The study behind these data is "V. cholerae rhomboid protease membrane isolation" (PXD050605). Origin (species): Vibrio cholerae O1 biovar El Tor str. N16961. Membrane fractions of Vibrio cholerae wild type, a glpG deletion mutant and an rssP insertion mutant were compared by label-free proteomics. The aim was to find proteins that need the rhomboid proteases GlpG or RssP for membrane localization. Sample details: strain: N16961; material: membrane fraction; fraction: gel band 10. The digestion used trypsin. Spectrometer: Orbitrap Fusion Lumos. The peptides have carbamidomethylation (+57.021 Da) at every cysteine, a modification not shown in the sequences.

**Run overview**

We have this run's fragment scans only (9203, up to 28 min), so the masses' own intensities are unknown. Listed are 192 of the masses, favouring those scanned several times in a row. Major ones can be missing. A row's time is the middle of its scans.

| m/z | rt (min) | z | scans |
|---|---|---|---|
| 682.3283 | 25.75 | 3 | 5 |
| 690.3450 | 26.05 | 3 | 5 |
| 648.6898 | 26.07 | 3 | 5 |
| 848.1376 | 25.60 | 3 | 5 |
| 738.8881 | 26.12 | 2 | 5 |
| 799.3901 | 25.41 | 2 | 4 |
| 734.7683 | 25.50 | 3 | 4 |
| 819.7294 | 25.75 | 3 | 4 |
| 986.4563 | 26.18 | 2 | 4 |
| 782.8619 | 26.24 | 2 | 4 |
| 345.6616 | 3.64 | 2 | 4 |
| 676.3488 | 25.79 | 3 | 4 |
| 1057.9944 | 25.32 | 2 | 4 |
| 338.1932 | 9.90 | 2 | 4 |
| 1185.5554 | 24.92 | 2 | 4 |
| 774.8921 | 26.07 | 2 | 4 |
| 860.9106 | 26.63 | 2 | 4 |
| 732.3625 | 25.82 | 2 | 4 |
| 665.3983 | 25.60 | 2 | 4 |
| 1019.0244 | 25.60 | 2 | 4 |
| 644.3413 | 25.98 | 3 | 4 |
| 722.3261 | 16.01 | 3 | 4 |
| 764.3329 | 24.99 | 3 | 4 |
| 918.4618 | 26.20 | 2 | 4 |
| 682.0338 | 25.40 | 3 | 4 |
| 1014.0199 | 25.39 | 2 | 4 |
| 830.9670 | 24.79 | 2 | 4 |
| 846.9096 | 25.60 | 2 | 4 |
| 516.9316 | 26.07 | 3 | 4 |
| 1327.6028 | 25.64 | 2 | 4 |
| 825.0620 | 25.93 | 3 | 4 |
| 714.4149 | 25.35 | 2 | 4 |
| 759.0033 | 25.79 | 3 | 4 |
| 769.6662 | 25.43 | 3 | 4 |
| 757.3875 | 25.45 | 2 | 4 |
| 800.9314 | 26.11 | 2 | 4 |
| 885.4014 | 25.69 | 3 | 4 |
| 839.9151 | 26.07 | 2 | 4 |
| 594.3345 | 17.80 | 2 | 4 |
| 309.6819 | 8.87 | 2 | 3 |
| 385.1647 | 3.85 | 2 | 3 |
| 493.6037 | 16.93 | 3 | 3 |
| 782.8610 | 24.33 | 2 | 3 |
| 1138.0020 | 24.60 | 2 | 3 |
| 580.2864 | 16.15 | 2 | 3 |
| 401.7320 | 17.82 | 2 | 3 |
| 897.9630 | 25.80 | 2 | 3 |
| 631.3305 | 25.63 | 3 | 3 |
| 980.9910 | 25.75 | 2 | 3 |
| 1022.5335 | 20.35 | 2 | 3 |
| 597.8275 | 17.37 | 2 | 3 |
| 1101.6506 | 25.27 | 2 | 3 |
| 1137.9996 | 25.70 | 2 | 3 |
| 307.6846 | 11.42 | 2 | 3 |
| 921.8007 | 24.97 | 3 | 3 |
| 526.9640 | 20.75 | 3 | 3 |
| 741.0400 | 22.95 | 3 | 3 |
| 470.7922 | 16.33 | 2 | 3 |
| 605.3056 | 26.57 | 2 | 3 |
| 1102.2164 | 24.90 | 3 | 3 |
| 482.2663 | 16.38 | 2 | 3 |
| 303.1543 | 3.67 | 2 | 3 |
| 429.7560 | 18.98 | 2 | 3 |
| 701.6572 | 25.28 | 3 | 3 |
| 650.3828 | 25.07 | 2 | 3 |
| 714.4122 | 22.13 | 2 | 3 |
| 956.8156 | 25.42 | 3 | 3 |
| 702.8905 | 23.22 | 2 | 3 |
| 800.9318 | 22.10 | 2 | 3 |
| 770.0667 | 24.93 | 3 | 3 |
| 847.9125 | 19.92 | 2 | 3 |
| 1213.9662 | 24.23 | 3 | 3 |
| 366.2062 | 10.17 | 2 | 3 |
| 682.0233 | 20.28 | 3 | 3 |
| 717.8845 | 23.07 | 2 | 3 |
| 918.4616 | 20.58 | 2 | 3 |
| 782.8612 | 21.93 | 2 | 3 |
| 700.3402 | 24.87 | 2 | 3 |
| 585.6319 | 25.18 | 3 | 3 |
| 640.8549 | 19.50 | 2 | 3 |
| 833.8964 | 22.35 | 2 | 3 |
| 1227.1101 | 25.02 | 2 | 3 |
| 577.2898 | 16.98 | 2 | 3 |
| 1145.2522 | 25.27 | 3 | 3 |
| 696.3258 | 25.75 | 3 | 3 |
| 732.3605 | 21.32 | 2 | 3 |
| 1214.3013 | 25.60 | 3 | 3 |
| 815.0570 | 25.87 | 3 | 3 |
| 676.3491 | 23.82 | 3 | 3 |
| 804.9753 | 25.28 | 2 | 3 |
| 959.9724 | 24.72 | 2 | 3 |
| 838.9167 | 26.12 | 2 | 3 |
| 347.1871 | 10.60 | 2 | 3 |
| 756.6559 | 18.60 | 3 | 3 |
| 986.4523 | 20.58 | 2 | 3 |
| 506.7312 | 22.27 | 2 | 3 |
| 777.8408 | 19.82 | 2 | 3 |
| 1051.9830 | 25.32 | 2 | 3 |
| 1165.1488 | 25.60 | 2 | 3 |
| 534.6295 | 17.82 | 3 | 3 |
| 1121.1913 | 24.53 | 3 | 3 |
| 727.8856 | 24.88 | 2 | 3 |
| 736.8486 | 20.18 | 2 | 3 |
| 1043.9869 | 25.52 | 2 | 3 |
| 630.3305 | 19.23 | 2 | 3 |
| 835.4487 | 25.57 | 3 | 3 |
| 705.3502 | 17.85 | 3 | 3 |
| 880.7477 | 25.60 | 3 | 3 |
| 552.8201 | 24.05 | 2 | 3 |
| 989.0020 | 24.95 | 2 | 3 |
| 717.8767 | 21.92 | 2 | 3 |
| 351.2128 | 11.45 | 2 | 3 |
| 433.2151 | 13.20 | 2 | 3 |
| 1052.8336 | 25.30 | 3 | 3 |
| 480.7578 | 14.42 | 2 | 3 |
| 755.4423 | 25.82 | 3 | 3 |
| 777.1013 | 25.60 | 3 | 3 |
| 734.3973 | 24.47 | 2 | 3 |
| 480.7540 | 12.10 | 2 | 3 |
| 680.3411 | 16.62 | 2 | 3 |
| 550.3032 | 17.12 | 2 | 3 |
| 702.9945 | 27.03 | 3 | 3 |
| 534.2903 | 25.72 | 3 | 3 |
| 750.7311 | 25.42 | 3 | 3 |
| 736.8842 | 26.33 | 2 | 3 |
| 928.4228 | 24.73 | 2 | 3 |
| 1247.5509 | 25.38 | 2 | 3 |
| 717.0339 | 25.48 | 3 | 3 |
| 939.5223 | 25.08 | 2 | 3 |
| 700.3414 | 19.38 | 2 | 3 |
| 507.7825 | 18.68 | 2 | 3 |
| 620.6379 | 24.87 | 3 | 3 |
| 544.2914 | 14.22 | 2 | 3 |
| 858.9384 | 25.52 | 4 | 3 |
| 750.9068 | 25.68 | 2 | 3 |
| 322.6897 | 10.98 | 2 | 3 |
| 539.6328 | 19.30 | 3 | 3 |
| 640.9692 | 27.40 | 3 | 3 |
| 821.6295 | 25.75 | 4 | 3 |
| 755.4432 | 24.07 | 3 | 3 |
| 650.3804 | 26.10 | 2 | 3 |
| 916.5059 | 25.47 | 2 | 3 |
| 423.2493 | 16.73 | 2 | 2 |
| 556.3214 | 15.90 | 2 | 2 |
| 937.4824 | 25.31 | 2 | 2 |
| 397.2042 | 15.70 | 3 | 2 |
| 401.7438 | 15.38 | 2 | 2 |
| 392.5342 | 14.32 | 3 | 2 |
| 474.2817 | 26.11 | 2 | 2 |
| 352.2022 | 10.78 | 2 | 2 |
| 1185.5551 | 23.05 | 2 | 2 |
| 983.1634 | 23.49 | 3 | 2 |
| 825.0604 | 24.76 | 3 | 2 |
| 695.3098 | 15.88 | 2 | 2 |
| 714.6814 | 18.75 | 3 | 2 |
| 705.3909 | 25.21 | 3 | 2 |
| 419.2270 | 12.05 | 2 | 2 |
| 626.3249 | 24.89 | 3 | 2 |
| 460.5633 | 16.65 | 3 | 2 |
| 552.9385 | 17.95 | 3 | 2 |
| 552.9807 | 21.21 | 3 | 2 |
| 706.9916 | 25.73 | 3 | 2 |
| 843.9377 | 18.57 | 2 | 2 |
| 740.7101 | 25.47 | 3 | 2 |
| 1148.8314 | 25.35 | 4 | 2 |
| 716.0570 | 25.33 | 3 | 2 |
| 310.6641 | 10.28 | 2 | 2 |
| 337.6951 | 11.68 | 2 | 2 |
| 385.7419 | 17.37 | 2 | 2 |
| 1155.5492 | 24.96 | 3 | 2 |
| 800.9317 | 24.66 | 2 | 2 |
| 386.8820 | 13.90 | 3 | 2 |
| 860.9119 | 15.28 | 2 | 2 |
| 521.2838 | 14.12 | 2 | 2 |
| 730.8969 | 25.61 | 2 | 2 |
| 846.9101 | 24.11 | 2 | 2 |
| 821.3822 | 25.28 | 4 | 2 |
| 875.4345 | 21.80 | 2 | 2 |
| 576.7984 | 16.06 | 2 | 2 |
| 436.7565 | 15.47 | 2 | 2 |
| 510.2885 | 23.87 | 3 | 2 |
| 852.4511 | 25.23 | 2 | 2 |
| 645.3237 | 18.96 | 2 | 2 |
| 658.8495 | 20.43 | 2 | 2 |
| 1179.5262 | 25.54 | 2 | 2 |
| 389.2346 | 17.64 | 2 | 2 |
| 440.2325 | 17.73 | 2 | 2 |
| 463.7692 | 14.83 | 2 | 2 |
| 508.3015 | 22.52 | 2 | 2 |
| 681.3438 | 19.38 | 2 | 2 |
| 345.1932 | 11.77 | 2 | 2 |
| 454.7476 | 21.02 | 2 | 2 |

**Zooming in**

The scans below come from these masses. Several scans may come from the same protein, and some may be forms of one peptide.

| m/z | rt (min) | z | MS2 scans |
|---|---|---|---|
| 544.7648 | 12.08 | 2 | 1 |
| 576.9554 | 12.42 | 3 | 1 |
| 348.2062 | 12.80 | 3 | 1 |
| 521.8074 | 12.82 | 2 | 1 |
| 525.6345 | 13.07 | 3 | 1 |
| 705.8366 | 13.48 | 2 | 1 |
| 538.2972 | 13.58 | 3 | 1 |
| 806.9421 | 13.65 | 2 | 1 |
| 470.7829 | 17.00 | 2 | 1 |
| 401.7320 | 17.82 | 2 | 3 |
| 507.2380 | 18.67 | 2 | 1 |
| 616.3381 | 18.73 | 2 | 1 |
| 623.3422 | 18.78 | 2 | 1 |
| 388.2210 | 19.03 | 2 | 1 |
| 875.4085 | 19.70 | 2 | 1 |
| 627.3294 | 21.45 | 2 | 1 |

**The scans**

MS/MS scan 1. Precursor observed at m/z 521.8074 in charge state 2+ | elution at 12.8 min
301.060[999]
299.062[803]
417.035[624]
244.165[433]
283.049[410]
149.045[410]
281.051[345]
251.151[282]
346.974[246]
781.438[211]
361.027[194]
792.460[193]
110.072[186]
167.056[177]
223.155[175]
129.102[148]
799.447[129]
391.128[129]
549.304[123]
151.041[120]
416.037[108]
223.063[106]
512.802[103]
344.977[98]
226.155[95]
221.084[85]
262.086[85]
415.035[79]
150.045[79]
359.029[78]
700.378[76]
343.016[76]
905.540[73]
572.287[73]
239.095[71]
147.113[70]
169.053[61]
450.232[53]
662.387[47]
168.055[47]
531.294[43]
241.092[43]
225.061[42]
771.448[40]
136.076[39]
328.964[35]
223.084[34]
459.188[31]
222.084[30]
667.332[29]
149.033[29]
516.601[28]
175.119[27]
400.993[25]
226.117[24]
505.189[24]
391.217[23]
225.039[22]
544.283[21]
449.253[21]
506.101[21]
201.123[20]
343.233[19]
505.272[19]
Annotated peaks: {"y2": 244.165, "b2": 251.151, "b7-H2O": 781.438, "y7": 792.460, "immonium H": 110.072, "a2": 223.155, "y1-H2O": 129.102, "b7": 799.447, "prec-H2O++": 512.802, "y2-H2O": 226.155, "b6": 700.378, "y8": 905.540, "b5": 572.287, "y1": 147.113, "internal TGYK": 450.232, "a7": 771.448, "immonium Y": 136.076, "b7-H2O++": 391.217, "y3": 343.233}
Ranking:
  HLTGYKVPK: high, 99%

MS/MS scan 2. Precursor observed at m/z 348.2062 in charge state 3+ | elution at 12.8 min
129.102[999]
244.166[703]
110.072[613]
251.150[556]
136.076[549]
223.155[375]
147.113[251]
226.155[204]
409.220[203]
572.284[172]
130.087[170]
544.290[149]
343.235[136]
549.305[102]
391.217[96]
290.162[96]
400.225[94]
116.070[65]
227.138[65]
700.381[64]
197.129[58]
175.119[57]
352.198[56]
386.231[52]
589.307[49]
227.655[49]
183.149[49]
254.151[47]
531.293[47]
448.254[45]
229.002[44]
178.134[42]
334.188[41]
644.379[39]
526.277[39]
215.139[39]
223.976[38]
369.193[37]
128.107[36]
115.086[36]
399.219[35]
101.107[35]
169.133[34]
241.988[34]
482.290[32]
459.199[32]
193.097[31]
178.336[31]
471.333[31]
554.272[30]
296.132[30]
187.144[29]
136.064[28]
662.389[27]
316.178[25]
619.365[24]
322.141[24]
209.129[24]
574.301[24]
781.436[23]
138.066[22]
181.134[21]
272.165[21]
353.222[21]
Same neutral mass as scan 1, in a different charge state and at about the same time. The peaks in common include that scan's b2, b5, b6, y1, y2 and y3.
Annotated peaks: {"y1-H2O": 129.102, "y2": 244.166, "immonium H": 110.072, "b2": 251.150, "immonium Y": 136.076, "a2": 223.155, "y1": 147.113, "y2-H2O": 226.155, "b4": 409.220, "b5": 572.284, "y1-NH3": 130.087, "a5": 544.290, "y3": 343.235, "b7++": 400.225, "y2-NH3": 227.138, "b6": 700.381, "internal VP": 197.129, "b3": 352.198, "y4-NH3++": 227.655, "internal GYKV": 448.254, "b3-H2O": 334.188, "internal LT": 215.139, "immonium K": 101.107, "internal VP-CO": 169.133, "y4": 471.333, "b5-H2O": 554.272, "internal LT-CO": 187.144, "internal TGY": 322.141, "b7-H2O": 781.436}
Ranking:
  HLTGYKVPK: high, 99%

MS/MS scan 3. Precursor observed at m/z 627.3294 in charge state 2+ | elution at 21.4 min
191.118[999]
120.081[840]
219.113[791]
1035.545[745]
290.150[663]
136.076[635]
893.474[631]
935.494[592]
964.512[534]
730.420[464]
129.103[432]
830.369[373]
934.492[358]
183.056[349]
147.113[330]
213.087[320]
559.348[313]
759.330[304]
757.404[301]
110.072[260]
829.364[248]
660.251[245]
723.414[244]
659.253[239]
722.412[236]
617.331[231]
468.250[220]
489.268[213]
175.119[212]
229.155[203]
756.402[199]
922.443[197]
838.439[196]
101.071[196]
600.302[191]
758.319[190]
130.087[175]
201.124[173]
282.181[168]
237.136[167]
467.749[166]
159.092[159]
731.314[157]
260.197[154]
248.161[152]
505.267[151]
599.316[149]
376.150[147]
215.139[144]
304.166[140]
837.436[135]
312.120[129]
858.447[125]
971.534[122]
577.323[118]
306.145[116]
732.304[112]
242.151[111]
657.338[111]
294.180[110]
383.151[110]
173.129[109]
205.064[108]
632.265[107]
Annotated peaks: {"a2": 191.118, "immonium F": 120.081, "b2": 219.113, "y9": 1035.545, "b3": 290.150, "immonium Y": 136.076, "y7": 893.474, "y8": 964.512, "y1-H2O": 129.103, "y1": 147.113, "y5": 617.331, "y4": 489.268, "immonium Q": 101.071, "y5-NH3": 600.302, "y1-NH3": 130.087, "y2": 260.197, "y5-H2O": 599.316, "internal AAY": 306.145, "internal LQ": 242.151}
Ranking:
  AFAAYLQNDLK: high, 99%

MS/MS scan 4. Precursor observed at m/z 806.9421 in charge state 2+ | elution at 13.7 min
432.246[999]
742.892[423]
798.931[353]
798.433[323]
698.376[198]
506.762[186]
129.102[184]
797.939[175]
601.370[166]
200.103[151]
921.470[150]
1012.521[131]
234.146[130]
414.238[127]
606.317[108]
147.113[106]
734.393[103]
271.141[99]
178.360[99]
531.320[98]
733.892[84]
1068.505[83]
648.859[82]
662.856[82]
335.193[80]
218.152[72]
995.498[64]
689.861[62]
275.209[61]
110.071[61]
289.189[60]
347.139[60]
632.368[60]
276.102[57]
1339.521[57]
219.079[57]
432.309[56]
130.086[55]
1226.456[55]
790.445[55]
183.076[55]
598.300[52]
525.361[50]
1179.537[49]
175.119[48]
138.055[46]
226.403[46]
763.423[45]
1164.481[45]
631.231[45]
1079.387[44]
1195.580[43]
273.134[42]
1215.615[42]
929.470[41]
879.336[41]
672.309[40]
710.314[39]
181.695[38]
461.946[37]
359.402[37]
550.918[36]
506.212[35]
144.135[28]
Annotated peaks: {"prec-NH3++ M+1": 798.931, "prec-NH3++": 798.433, "b12++": 698.376, "b8++": 506.762, "y1-H2O": 129.102, "prec-H2O++": 797.939, "y6": 601.370, "b8": 1012.521, "b10++": 606.317, "y1": 147.113, "b13++ M+1": 734.393, "b13++": 733.892, "b11++": 662.856, "y2": 218.152, "b8-NH3": 995.498, "b12-NH3++": 689.861, "y3": 289.189, "y1-NH3": 130.086, "b4": 525.361}
Ranking:
  RVLREENDAQLAAK: fairly high, 90%
Likely co-fragmented peptide: AQAM[Oxidation]QM[Oxidation]GTMTVPTSK (2+, m/z 807.37): b2 200.103, y2 234.146, b3 271.141, y3 335.193, y4 432.246, y5 531.320, y6 632.368, y9 921.470, y10 1068.505

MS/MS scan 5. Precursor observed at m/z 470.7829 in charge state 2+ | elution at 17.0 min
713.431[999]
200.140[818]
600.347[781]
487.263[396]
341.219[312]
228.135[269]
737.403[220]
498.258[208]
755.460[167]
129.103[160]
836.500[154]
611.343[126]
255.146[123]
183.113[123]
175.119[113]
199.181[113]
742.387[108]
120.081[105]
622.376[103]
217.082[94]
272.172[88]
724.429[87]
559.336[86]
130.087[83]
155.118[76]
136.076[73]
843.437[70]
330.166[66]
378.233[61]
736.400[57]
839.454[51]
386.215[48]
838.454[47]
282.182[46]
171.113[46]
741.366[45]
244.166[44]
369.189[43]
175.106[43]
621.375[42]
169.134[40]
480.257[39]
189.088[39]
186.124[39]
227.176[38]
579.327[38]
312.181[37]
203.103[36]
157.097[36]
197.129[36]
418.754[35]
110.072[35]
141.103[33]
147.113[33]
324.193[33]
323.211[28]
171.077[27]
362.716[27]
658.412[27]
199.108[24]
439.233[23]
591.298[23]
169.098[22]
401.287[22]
Annotated peaks: {"y6": 713.431, "a2": 200.140, "y5": 600.347, "y4": 487.263, "b3": 341.219, "b2": 228.135, "y2-NH3": 255.146, "y1": 175.119, "internal LL-CO": 199.181, "y2": 272.172, "y3": 386.215, "y3-NH3": 369.189, "internal LL": 227.176, "b3-NH3": 324.193, "b3-H2O": 323.211}
Ranking:
  NLLITNPR: high, 99%

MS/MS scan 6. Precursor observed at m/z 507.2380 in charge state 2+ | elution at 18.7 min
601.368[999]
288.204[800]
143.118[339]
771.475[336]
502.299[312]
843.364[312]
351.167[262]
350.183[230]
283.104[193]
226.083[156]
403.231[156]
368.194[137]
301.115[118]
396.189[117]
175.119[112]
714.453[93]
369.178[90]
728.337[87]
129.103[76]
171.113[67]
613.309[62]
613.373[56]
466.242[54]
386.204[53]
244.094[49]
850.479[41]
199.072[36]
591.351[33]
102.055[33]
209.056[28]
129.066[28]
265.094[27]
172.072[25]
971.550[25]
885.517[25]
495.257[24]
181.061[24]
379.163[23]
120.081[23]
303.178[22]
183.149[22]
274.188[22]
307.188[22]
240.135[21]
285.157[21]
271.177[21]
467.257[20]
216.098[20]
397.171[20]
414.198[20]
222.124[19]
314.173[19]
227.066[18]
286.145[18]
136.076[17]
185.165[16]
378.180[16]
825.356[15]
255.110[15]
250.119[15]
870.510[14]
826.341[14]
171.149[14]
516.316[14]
Annotated peaks: {"a2": 143.118, "y6": 843.364, "y1": 175.119, "y5": 728.337, "b2": 171.113, "y4": 613.309, "y3": 466.242, "immonium F": 120.081, "y2": 303.178, "immonium Y": 136.076, "y6-H2O": 825.356, "y6-NH3": 826.341}
Ranking:
  GIDDFYQR: high, 99%
Likely co-fragmented peptide: ENGIVVDIR (2+, m/z 507.78): b2 244.094, y2 288.204, b3 301.115, y3 403.231, b4 414.198, y4 502.299, y5 601.368, y6 714.453, y7 771.475, y8 885.517

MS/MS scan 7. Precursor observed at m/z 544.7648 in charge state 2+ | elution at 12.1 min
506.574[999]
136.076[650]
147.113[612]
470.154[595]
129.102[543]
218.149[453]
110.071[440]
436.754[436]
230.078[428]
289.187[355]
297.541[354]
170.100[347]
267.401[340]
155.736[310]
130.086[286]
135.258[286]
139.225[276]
Against scan 4, this peptide measures about 524.35 Da lighter. The peaks in common include that scan's y1, y2 and y3.
Annotated peaks: {"y1": 147.113, "b4-H2O": 470.154, "y1-H2O": 129.102, "y2": 218.149, "y3": 289.187, "y1-NH3": 130.086}
Ranking:
  EENDAQLAAK: medium, 80%

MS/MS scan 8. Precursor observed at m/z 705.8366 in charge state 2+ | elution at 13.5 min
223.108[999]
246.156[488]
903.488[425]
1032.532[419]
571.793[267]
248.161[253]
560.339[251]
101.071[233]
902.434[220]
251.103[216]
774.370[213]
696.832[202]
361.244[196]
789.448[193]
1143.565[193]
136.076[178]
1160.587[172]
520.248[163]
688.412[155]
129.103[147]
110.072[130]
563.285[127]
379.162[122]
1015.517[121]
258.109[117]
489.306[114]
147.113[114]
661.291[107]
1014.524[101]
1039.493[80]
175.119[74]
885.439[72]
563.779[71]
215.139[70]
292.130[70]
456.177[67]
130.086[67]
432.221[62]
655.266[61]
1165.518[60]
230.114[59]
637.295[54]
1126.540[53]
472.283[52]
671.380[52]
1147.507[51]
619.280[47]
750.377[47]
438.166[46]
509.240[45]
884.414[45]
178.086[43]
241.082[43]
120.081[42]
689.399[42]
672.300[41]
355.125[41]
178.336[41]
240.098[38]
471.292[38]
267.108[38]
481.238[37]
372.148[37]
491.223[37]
Annotated peaks: {"y2": 246.156, "immonium Q": 101.071, "y8": 902.434, "y7": 774.370, "prec-H2O++": 696.832, "y9++": 520.248, "immonium H": 110.072, "internal ADA": 258.109, "y6": 661.291, "y9": 1039.493, "y1": 175.119, "a2": 215.139, "y4": 432.221, "b10": 1165.518, "b5": 637.295, "b10-H2O": 1147.507, "b5-H2O": 619.280, "b6": 750.377, "b4": 509.240, "y8-H2O": 884.414, "a4": 481.238, "b4-H2O": 491.223}
Ranking:
  ELEHQLNDADAR: high, 99%

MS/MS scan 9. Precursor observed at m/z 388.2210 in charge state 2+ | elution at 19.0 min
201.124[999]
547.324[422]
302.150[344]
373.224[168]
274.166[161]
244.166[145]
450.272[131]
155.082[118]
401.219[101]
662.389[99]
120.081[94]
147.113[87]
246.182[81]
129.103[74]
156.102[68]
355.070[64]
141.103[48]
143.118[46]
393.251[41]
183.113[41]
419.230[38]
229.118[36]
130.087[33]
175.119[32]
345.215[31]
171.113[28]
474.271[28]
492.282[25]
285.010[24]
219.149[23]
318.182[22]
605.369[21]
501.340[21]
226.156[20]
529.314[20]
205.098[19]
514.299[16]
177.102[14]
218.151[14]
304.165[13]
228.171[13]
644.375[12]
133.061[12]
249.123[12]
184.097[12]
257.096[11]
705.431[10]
Annotated peaks: {"a2": 201.124, "y5": 547.324, "internal PGF": 302.150, "y5++": 274.166, "y4": 450.272, "internal PG": 155.082, "internal PGFV": 401.219, "immonium F": 120.081, "y1": 147.113, "y2": 246.182, "y1-H2O": 129.103, "y3": 393.251, "b2": 229.118, "y1-NH3": 130.087, "internal GF": 205.098, "internal GF-CO": 177.102, "internal GFV": 304.165, "y2-H2O": 228.171}
Ranking:
  DIPGFVK: high, 99%
Likely co-fragmented peptide: LGIFTPK (2+, m/z 388.24): b2 171.113, y2 244.166, y3 345.215, y4 492.282, y5 605.369, y6 662.389

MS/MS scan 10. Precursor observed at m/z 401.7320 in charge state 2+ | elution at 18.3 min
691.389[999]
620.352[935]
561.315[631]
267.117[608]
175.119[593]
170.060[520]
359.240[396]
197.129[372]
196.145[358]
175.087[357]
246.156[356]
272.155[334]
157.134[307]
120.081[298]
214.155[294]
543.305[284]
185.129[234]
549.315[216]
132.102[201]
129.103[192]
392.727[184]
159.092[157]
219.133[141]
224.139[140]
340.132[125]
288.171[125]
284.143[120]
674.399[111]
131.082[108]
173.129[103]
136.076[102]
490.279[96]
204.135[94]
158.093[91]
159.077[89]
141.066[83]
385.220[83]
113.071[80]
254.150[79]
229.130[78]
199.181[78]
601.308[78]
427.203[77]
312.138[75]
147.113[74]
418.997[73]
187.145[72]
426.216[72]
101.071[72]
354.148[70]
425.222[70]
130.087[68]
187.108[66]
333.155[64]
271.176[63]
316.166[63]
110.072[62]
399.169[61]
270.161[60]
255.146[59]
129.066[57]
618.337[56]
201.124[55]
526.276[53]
Annotated peaks: {"y5": 561.315, "y1": 175.119, "y3": 359.240, "a2": 214.155, "prec-H2O++": 392.727, "b2-H2O": 224.139, "y6": 674.399, "y4": 490.279, "y1-NH3": 158.093, "b4-NH3": 427.203, "b4-H2O": 426.216, "a1": 101.071, "y2-NH3": 271.176, "internal LAM": 316.166}
Ranking:
  QLAMALR: high, 99%

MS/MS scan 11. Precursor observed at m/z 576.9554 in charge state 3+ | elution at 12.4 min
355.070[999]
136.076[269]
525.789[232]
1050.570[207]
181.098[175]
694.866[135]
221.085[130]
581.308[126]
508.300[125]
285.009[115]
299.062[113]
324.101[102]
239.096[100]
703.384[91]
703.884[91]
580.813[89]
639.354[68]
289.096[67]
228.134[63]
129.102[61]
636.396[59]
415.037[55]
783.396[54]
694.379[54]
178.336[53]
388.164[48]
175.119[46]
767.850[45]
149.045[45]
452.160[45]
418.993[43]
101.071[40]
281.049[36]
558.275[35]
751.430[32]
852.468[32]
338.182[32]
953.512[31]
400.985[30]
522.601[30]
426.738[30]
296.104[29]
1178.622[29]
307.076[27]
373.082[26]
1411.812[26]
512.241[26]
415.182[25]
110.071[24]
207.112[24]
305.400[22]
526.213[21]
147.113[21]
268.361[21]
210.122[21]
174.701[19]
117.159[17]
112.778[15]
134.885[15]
Annotated peaks: {"immonium Y": 136.076, "y9++": 525.789, "y9": 1050.570, "y12-NH3++": 694.866, "y10-NH3++": 581.308, "y4": 508.300, "b2": 324.101, "y12++": 703.384, "y12++ M+1": 703.884, "y10-H2O++": 580.813, "y11++": 639.354, "internal CQ": 289.096, "internal QV": 228.134, "y5": 636.396, "y13++": 783.396, "y12-H2O++": 694.379, "internal CQV": 388.164, "y1": 175.119, "b3": 452.160, "immonium Q": 101.071, "y6": 751.430, "y7": 852.468, "y8": 953.512, "y13+++": 522.601, "y7++": 426.738, "a2": 296.104, "y10": 1178.622, "internal PTTD": 415.182, "immonium H": 110.071}
Ranking:
  YCQVQPTTDKPVHR: high, 99%

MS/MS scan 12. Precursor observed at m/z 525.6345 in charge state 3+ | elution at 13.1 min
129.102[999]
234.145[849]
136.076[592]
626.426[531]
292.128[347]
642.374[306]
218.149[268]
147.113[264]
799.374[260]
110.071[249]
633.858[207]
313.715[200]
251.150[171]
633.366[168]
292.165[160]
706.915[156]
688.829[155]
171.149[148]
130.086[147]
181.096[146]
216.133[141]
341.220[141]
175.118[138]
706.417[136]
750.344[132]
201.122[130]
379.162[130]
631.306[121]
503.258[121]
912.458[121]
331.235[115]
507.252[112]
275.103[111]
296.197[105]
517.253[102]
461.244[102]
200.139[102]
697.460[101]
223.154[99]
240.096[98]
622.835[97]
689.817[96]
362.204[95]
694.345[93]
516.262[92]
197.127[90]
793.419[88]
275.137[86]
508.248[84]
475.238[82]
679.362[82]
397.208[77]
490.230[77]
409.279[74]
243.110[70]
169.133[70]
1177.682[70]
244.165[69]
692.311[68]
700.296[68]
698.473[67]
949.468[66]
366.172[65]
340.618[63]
Annotated peaks: {"y1-H2O": 129.102, "immonium Y": 136.076, "y6": 626.426, "y12++": 642.374, "y2": 218.149, "y1": 147.113, "y12-NH3++": 633.858, "y6++": 313.715, "y12-H2O++": 633.366, "b2": 292.165, "y13++ M+1": 706.915, "y1-NH3": 130.086, "y13++": 706.417, "b6": 750.344, "y2-NH3": 201.122, "y3": 331.235, "internal PVV": 296.197, "y2-H2O": 200.139, "y7": 697.460, "b11++": 622.835, "b4-H2O": 516.262, "b2-NH3": 275.137, "b8++": 475.238, "internal PVVI": 409.279, "b8": 949.468}
Ranking:
  YKQNTDKAPVVIAK: high, 99%

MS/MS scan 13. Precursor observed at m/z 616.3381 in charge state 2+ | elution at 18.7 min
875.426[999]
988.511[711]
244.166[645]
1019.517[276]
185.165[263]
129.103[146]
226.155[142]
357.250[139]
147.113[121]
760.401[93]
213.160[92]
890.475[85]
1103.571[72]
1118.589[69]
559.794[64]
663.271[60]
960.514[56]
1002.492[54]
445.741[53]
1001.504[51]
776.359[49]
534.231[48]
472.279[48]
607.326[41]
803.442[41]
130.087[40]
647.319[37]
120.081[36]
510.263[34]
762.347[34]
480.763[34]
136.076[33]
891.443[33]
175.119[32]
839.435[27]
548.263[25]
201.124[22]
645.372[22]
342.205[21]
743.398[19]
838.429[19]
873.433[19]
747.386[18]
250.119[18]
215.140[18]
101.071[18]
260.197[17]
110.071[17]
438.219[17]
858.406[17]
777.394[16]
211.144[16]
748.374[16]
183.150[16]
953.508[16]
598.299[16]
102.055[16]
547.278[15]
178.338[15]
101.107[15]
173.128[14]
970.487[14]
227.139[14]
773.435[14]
Annotated peaks: {"b7": 875.426, "b8": 988.511, "y2": 244.166, "y8": 1019.517, "a2": 185.165, "y1-H2O": 129.103, "y2-H2O": 226.155, "y3": 357.250, "y1": 147.113, "b6": 760.401, "b2": 213.160, "y7": 890.475, "y9": 1118.589, "y9++": 559.794, "a8": 960.514, "y8-NH3": 1002.492, "y7++": 445.741, "y8-H2O": 1001.504, "internal FRDD": 534.231, "y4": 472.279, "y1-NH3": 130.087, "immonium F": 120.081, "y8++": 510.263, "b5": 645.372, "b3": 342.205, "b7++": 438.219, "b7-NH3": 858.406, "internal LP": 211.144, "internal LP-CO": 183.150, "immonium E": 102.055, "immonium K": 101.107, "y2-NH3": 227.139}
Ranking:
  LVEFRDDLPK: high, 99%

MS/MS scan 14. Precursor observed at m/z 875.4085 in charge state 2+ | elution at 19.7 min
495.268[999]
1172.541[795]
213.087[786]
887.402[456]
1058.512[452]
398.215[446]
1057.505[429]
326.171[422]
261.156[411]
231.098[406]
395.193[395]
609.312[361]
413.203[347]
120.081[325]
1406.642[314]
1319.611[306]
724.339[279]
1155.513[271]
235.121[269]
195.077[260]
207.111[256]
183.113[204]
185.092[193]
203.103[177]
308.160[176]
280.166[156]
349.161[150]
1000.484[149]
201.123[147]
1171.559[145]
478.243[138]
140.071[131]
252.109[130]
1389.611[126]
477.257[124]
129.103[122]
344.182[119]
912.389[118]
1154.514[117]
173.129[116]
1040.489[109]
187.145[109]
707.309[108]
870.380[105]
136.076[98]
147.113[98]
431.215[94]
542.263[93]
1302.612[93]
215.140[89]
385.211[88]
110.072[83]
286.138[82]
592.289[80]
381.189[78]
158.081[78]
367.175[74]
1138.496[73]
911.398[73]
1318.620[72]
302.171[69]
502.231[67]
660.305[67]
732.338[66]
Annotated peaks: nothing assigned
Ranking: unidentified
Some peaks fit a peptide that may have been co-isolated: ETLSFNGLYDNPHNK (2+, m/z 874.92): y1 147.113, b2 231.098, y2 261.156, b3 344.182, y3 398.215, b4 431.215, y4 495.268, y5 609.312, y6 724.339, y7 887.402, y8 1000.484, y9 1057.505, y11 1318.620

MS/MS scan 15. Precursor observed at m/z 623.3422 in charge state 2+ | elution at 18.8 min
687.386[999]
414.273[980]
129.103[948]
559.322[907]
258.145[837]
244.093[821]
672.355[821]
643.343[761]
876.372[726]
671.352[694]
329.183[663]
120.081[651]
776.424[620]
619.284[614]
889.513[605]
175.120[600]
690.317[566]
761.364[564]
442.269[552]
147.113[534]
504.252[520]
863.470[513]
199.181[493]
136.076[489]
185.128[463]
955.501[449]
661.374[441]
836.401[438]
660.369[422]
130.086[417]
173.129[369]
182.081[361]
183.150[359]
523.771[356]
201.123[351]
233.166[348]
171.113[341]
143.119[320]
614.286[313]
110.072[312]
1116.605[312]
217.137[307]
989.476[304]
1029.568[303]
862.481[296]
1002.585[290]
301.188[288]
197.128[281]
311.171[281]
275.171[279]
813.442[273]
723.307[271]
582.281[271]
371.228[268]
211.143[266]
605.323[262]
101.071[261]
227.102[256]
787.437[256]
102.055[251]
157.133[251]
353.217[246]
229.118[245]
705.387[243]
Annotated peaks: {"b2": 244.093, "a3": 329.183, "y7": 776.424, "y8": 889.513, "y1": 175.120, "y9": 1002.585, "immonium Q": 101.071}
Ranking:
  DQIITATNLTR: low, 55%

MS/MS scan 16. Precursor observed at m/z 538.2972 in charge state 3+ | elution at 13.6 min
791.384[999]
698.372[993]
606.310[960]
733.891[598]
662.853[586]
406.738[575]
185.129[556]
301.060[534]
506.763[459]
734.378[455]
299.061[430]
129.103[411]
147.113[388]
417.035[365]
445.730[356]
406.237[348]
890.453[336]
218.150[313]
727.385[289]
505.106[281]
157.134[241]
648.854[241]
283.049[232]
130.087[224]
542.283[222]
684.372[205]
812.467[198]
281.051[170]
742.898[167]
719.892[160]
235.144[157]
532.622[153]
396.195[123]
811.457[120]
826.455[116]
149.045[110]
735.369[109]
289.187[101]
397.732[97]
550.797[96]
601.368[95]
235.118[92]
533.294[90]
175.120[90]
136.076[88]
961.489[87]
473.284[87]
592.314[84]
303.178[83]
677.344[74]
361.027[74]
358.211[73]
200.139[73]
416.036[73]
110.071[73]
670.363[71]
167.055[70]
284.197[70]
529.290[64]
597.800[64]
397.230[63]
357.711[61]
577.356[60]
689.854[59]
The same neutral mass as scan 4, at another charge and at about the same time. Shared peaks include that scan's b10++, b11++, b12++, b13++, y1, y2, y3 and y6.
Annotated peaks: {"b12++": 698.372, "b10++": 606.310, "b13++": 733.891, "b11++": 662.853, "b8++": 506.763, "y1-H2O": 129.103, "y1": 147.113, "y2": 218.150, "y1-NH3": 130.087, "b9++": 542.283, "y13-H2O++": 719.892, "prec-NH3+++": 532.622, "y3": 289.187, "y6": 601.368, "y2-H2O": 200.139, "b10-NH3++": 597.800, "b12-NH3++": 689.854}
Ranking:
  RVLREENDAQLAAK: fairly high, 90%

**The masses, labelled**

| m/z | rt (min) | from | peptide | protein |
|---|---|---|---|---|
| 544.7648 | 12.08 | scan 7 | EENDAQLAAK (uncertain) | Long-chain-fatty-acid--CoA ligase (Q9KQL3), if the peptide is right |
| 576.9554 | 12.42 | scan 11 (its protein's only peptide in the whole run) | YCQVQPTTDKPVHR | VC_0661 (rests on one peptide) |
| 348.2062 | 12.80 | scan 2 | HLTGYKVPK | Long-chain-fatty-acid--CoA ligase (Q9KQL3) |
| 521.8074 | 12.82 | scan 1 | HLTGYKVPK | Long-chain-fatty-acid--CoA ligase (Q9KQL3) |
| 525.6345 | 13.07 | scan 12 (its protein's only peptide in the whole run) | YKQNTDKAPVVIAK | flhB (rests on one peptide) |
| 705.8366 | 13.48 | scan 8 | ELEHQLNDADAR | Long-chain-fatty-acid--CoA ligase (Q9KQL3) |
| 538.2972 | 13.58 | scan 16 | RVLREENDAQLAAK | Long-chain-fatty-acid--CoA ligase (Q9KQL3) |
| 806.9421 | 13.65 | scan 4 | RVLREENDAQLAAK | Long-chain-fatty-acid--CoA ligase (Q9KQL3) |
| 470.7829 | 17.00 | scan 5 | NLLITNPR | Long-chain-fatty-acid--CoA ligase (Q9KQL3) |
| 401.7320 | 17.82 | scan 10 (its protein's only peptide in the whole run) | QLAMALR | Polysaccharide biosynthesis protein (A0A8B5ZL06) (rests on one peptide) |
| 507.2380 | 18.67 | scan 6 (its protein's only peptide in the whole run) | GIDDFYQR | trpA (rests on one peptide) |
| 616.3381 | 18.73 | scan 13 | LVEFRDDLPK | Long-chain-fatty-acid--CoA ligase (Q9KQL3) |
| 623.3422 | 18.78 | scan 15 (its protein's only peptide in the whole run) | DQIITATNLTR (uncertain) | PTS system, nitrogen regulatory IIA component, putative (Q9KR23), if the peptide is right (rests on one peptide) |
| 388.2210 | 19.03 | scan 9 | DIPGFVK | Long-chain-fatty-acid--CoA ligase (Q9KQL3) |
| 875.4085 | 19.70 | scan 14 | not assigned | - |
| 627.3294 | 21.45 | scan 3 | AFAAYLQNDLK | Long-chain-fatty-acid--CoA ligase (Q9KQL3) |

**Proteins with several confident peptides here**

- Scans 1, 2, 3, 4, 5, 8, 9, 13 and 16: 7 peptides of Long-chain-fatty-acid--CoA ligase (VC_1985, Q9KQL3). These scans cover residues 60-70, 112-123, 279-293, 521-539 and 548-561 of its 566 residues. Scan 7 may belong here too.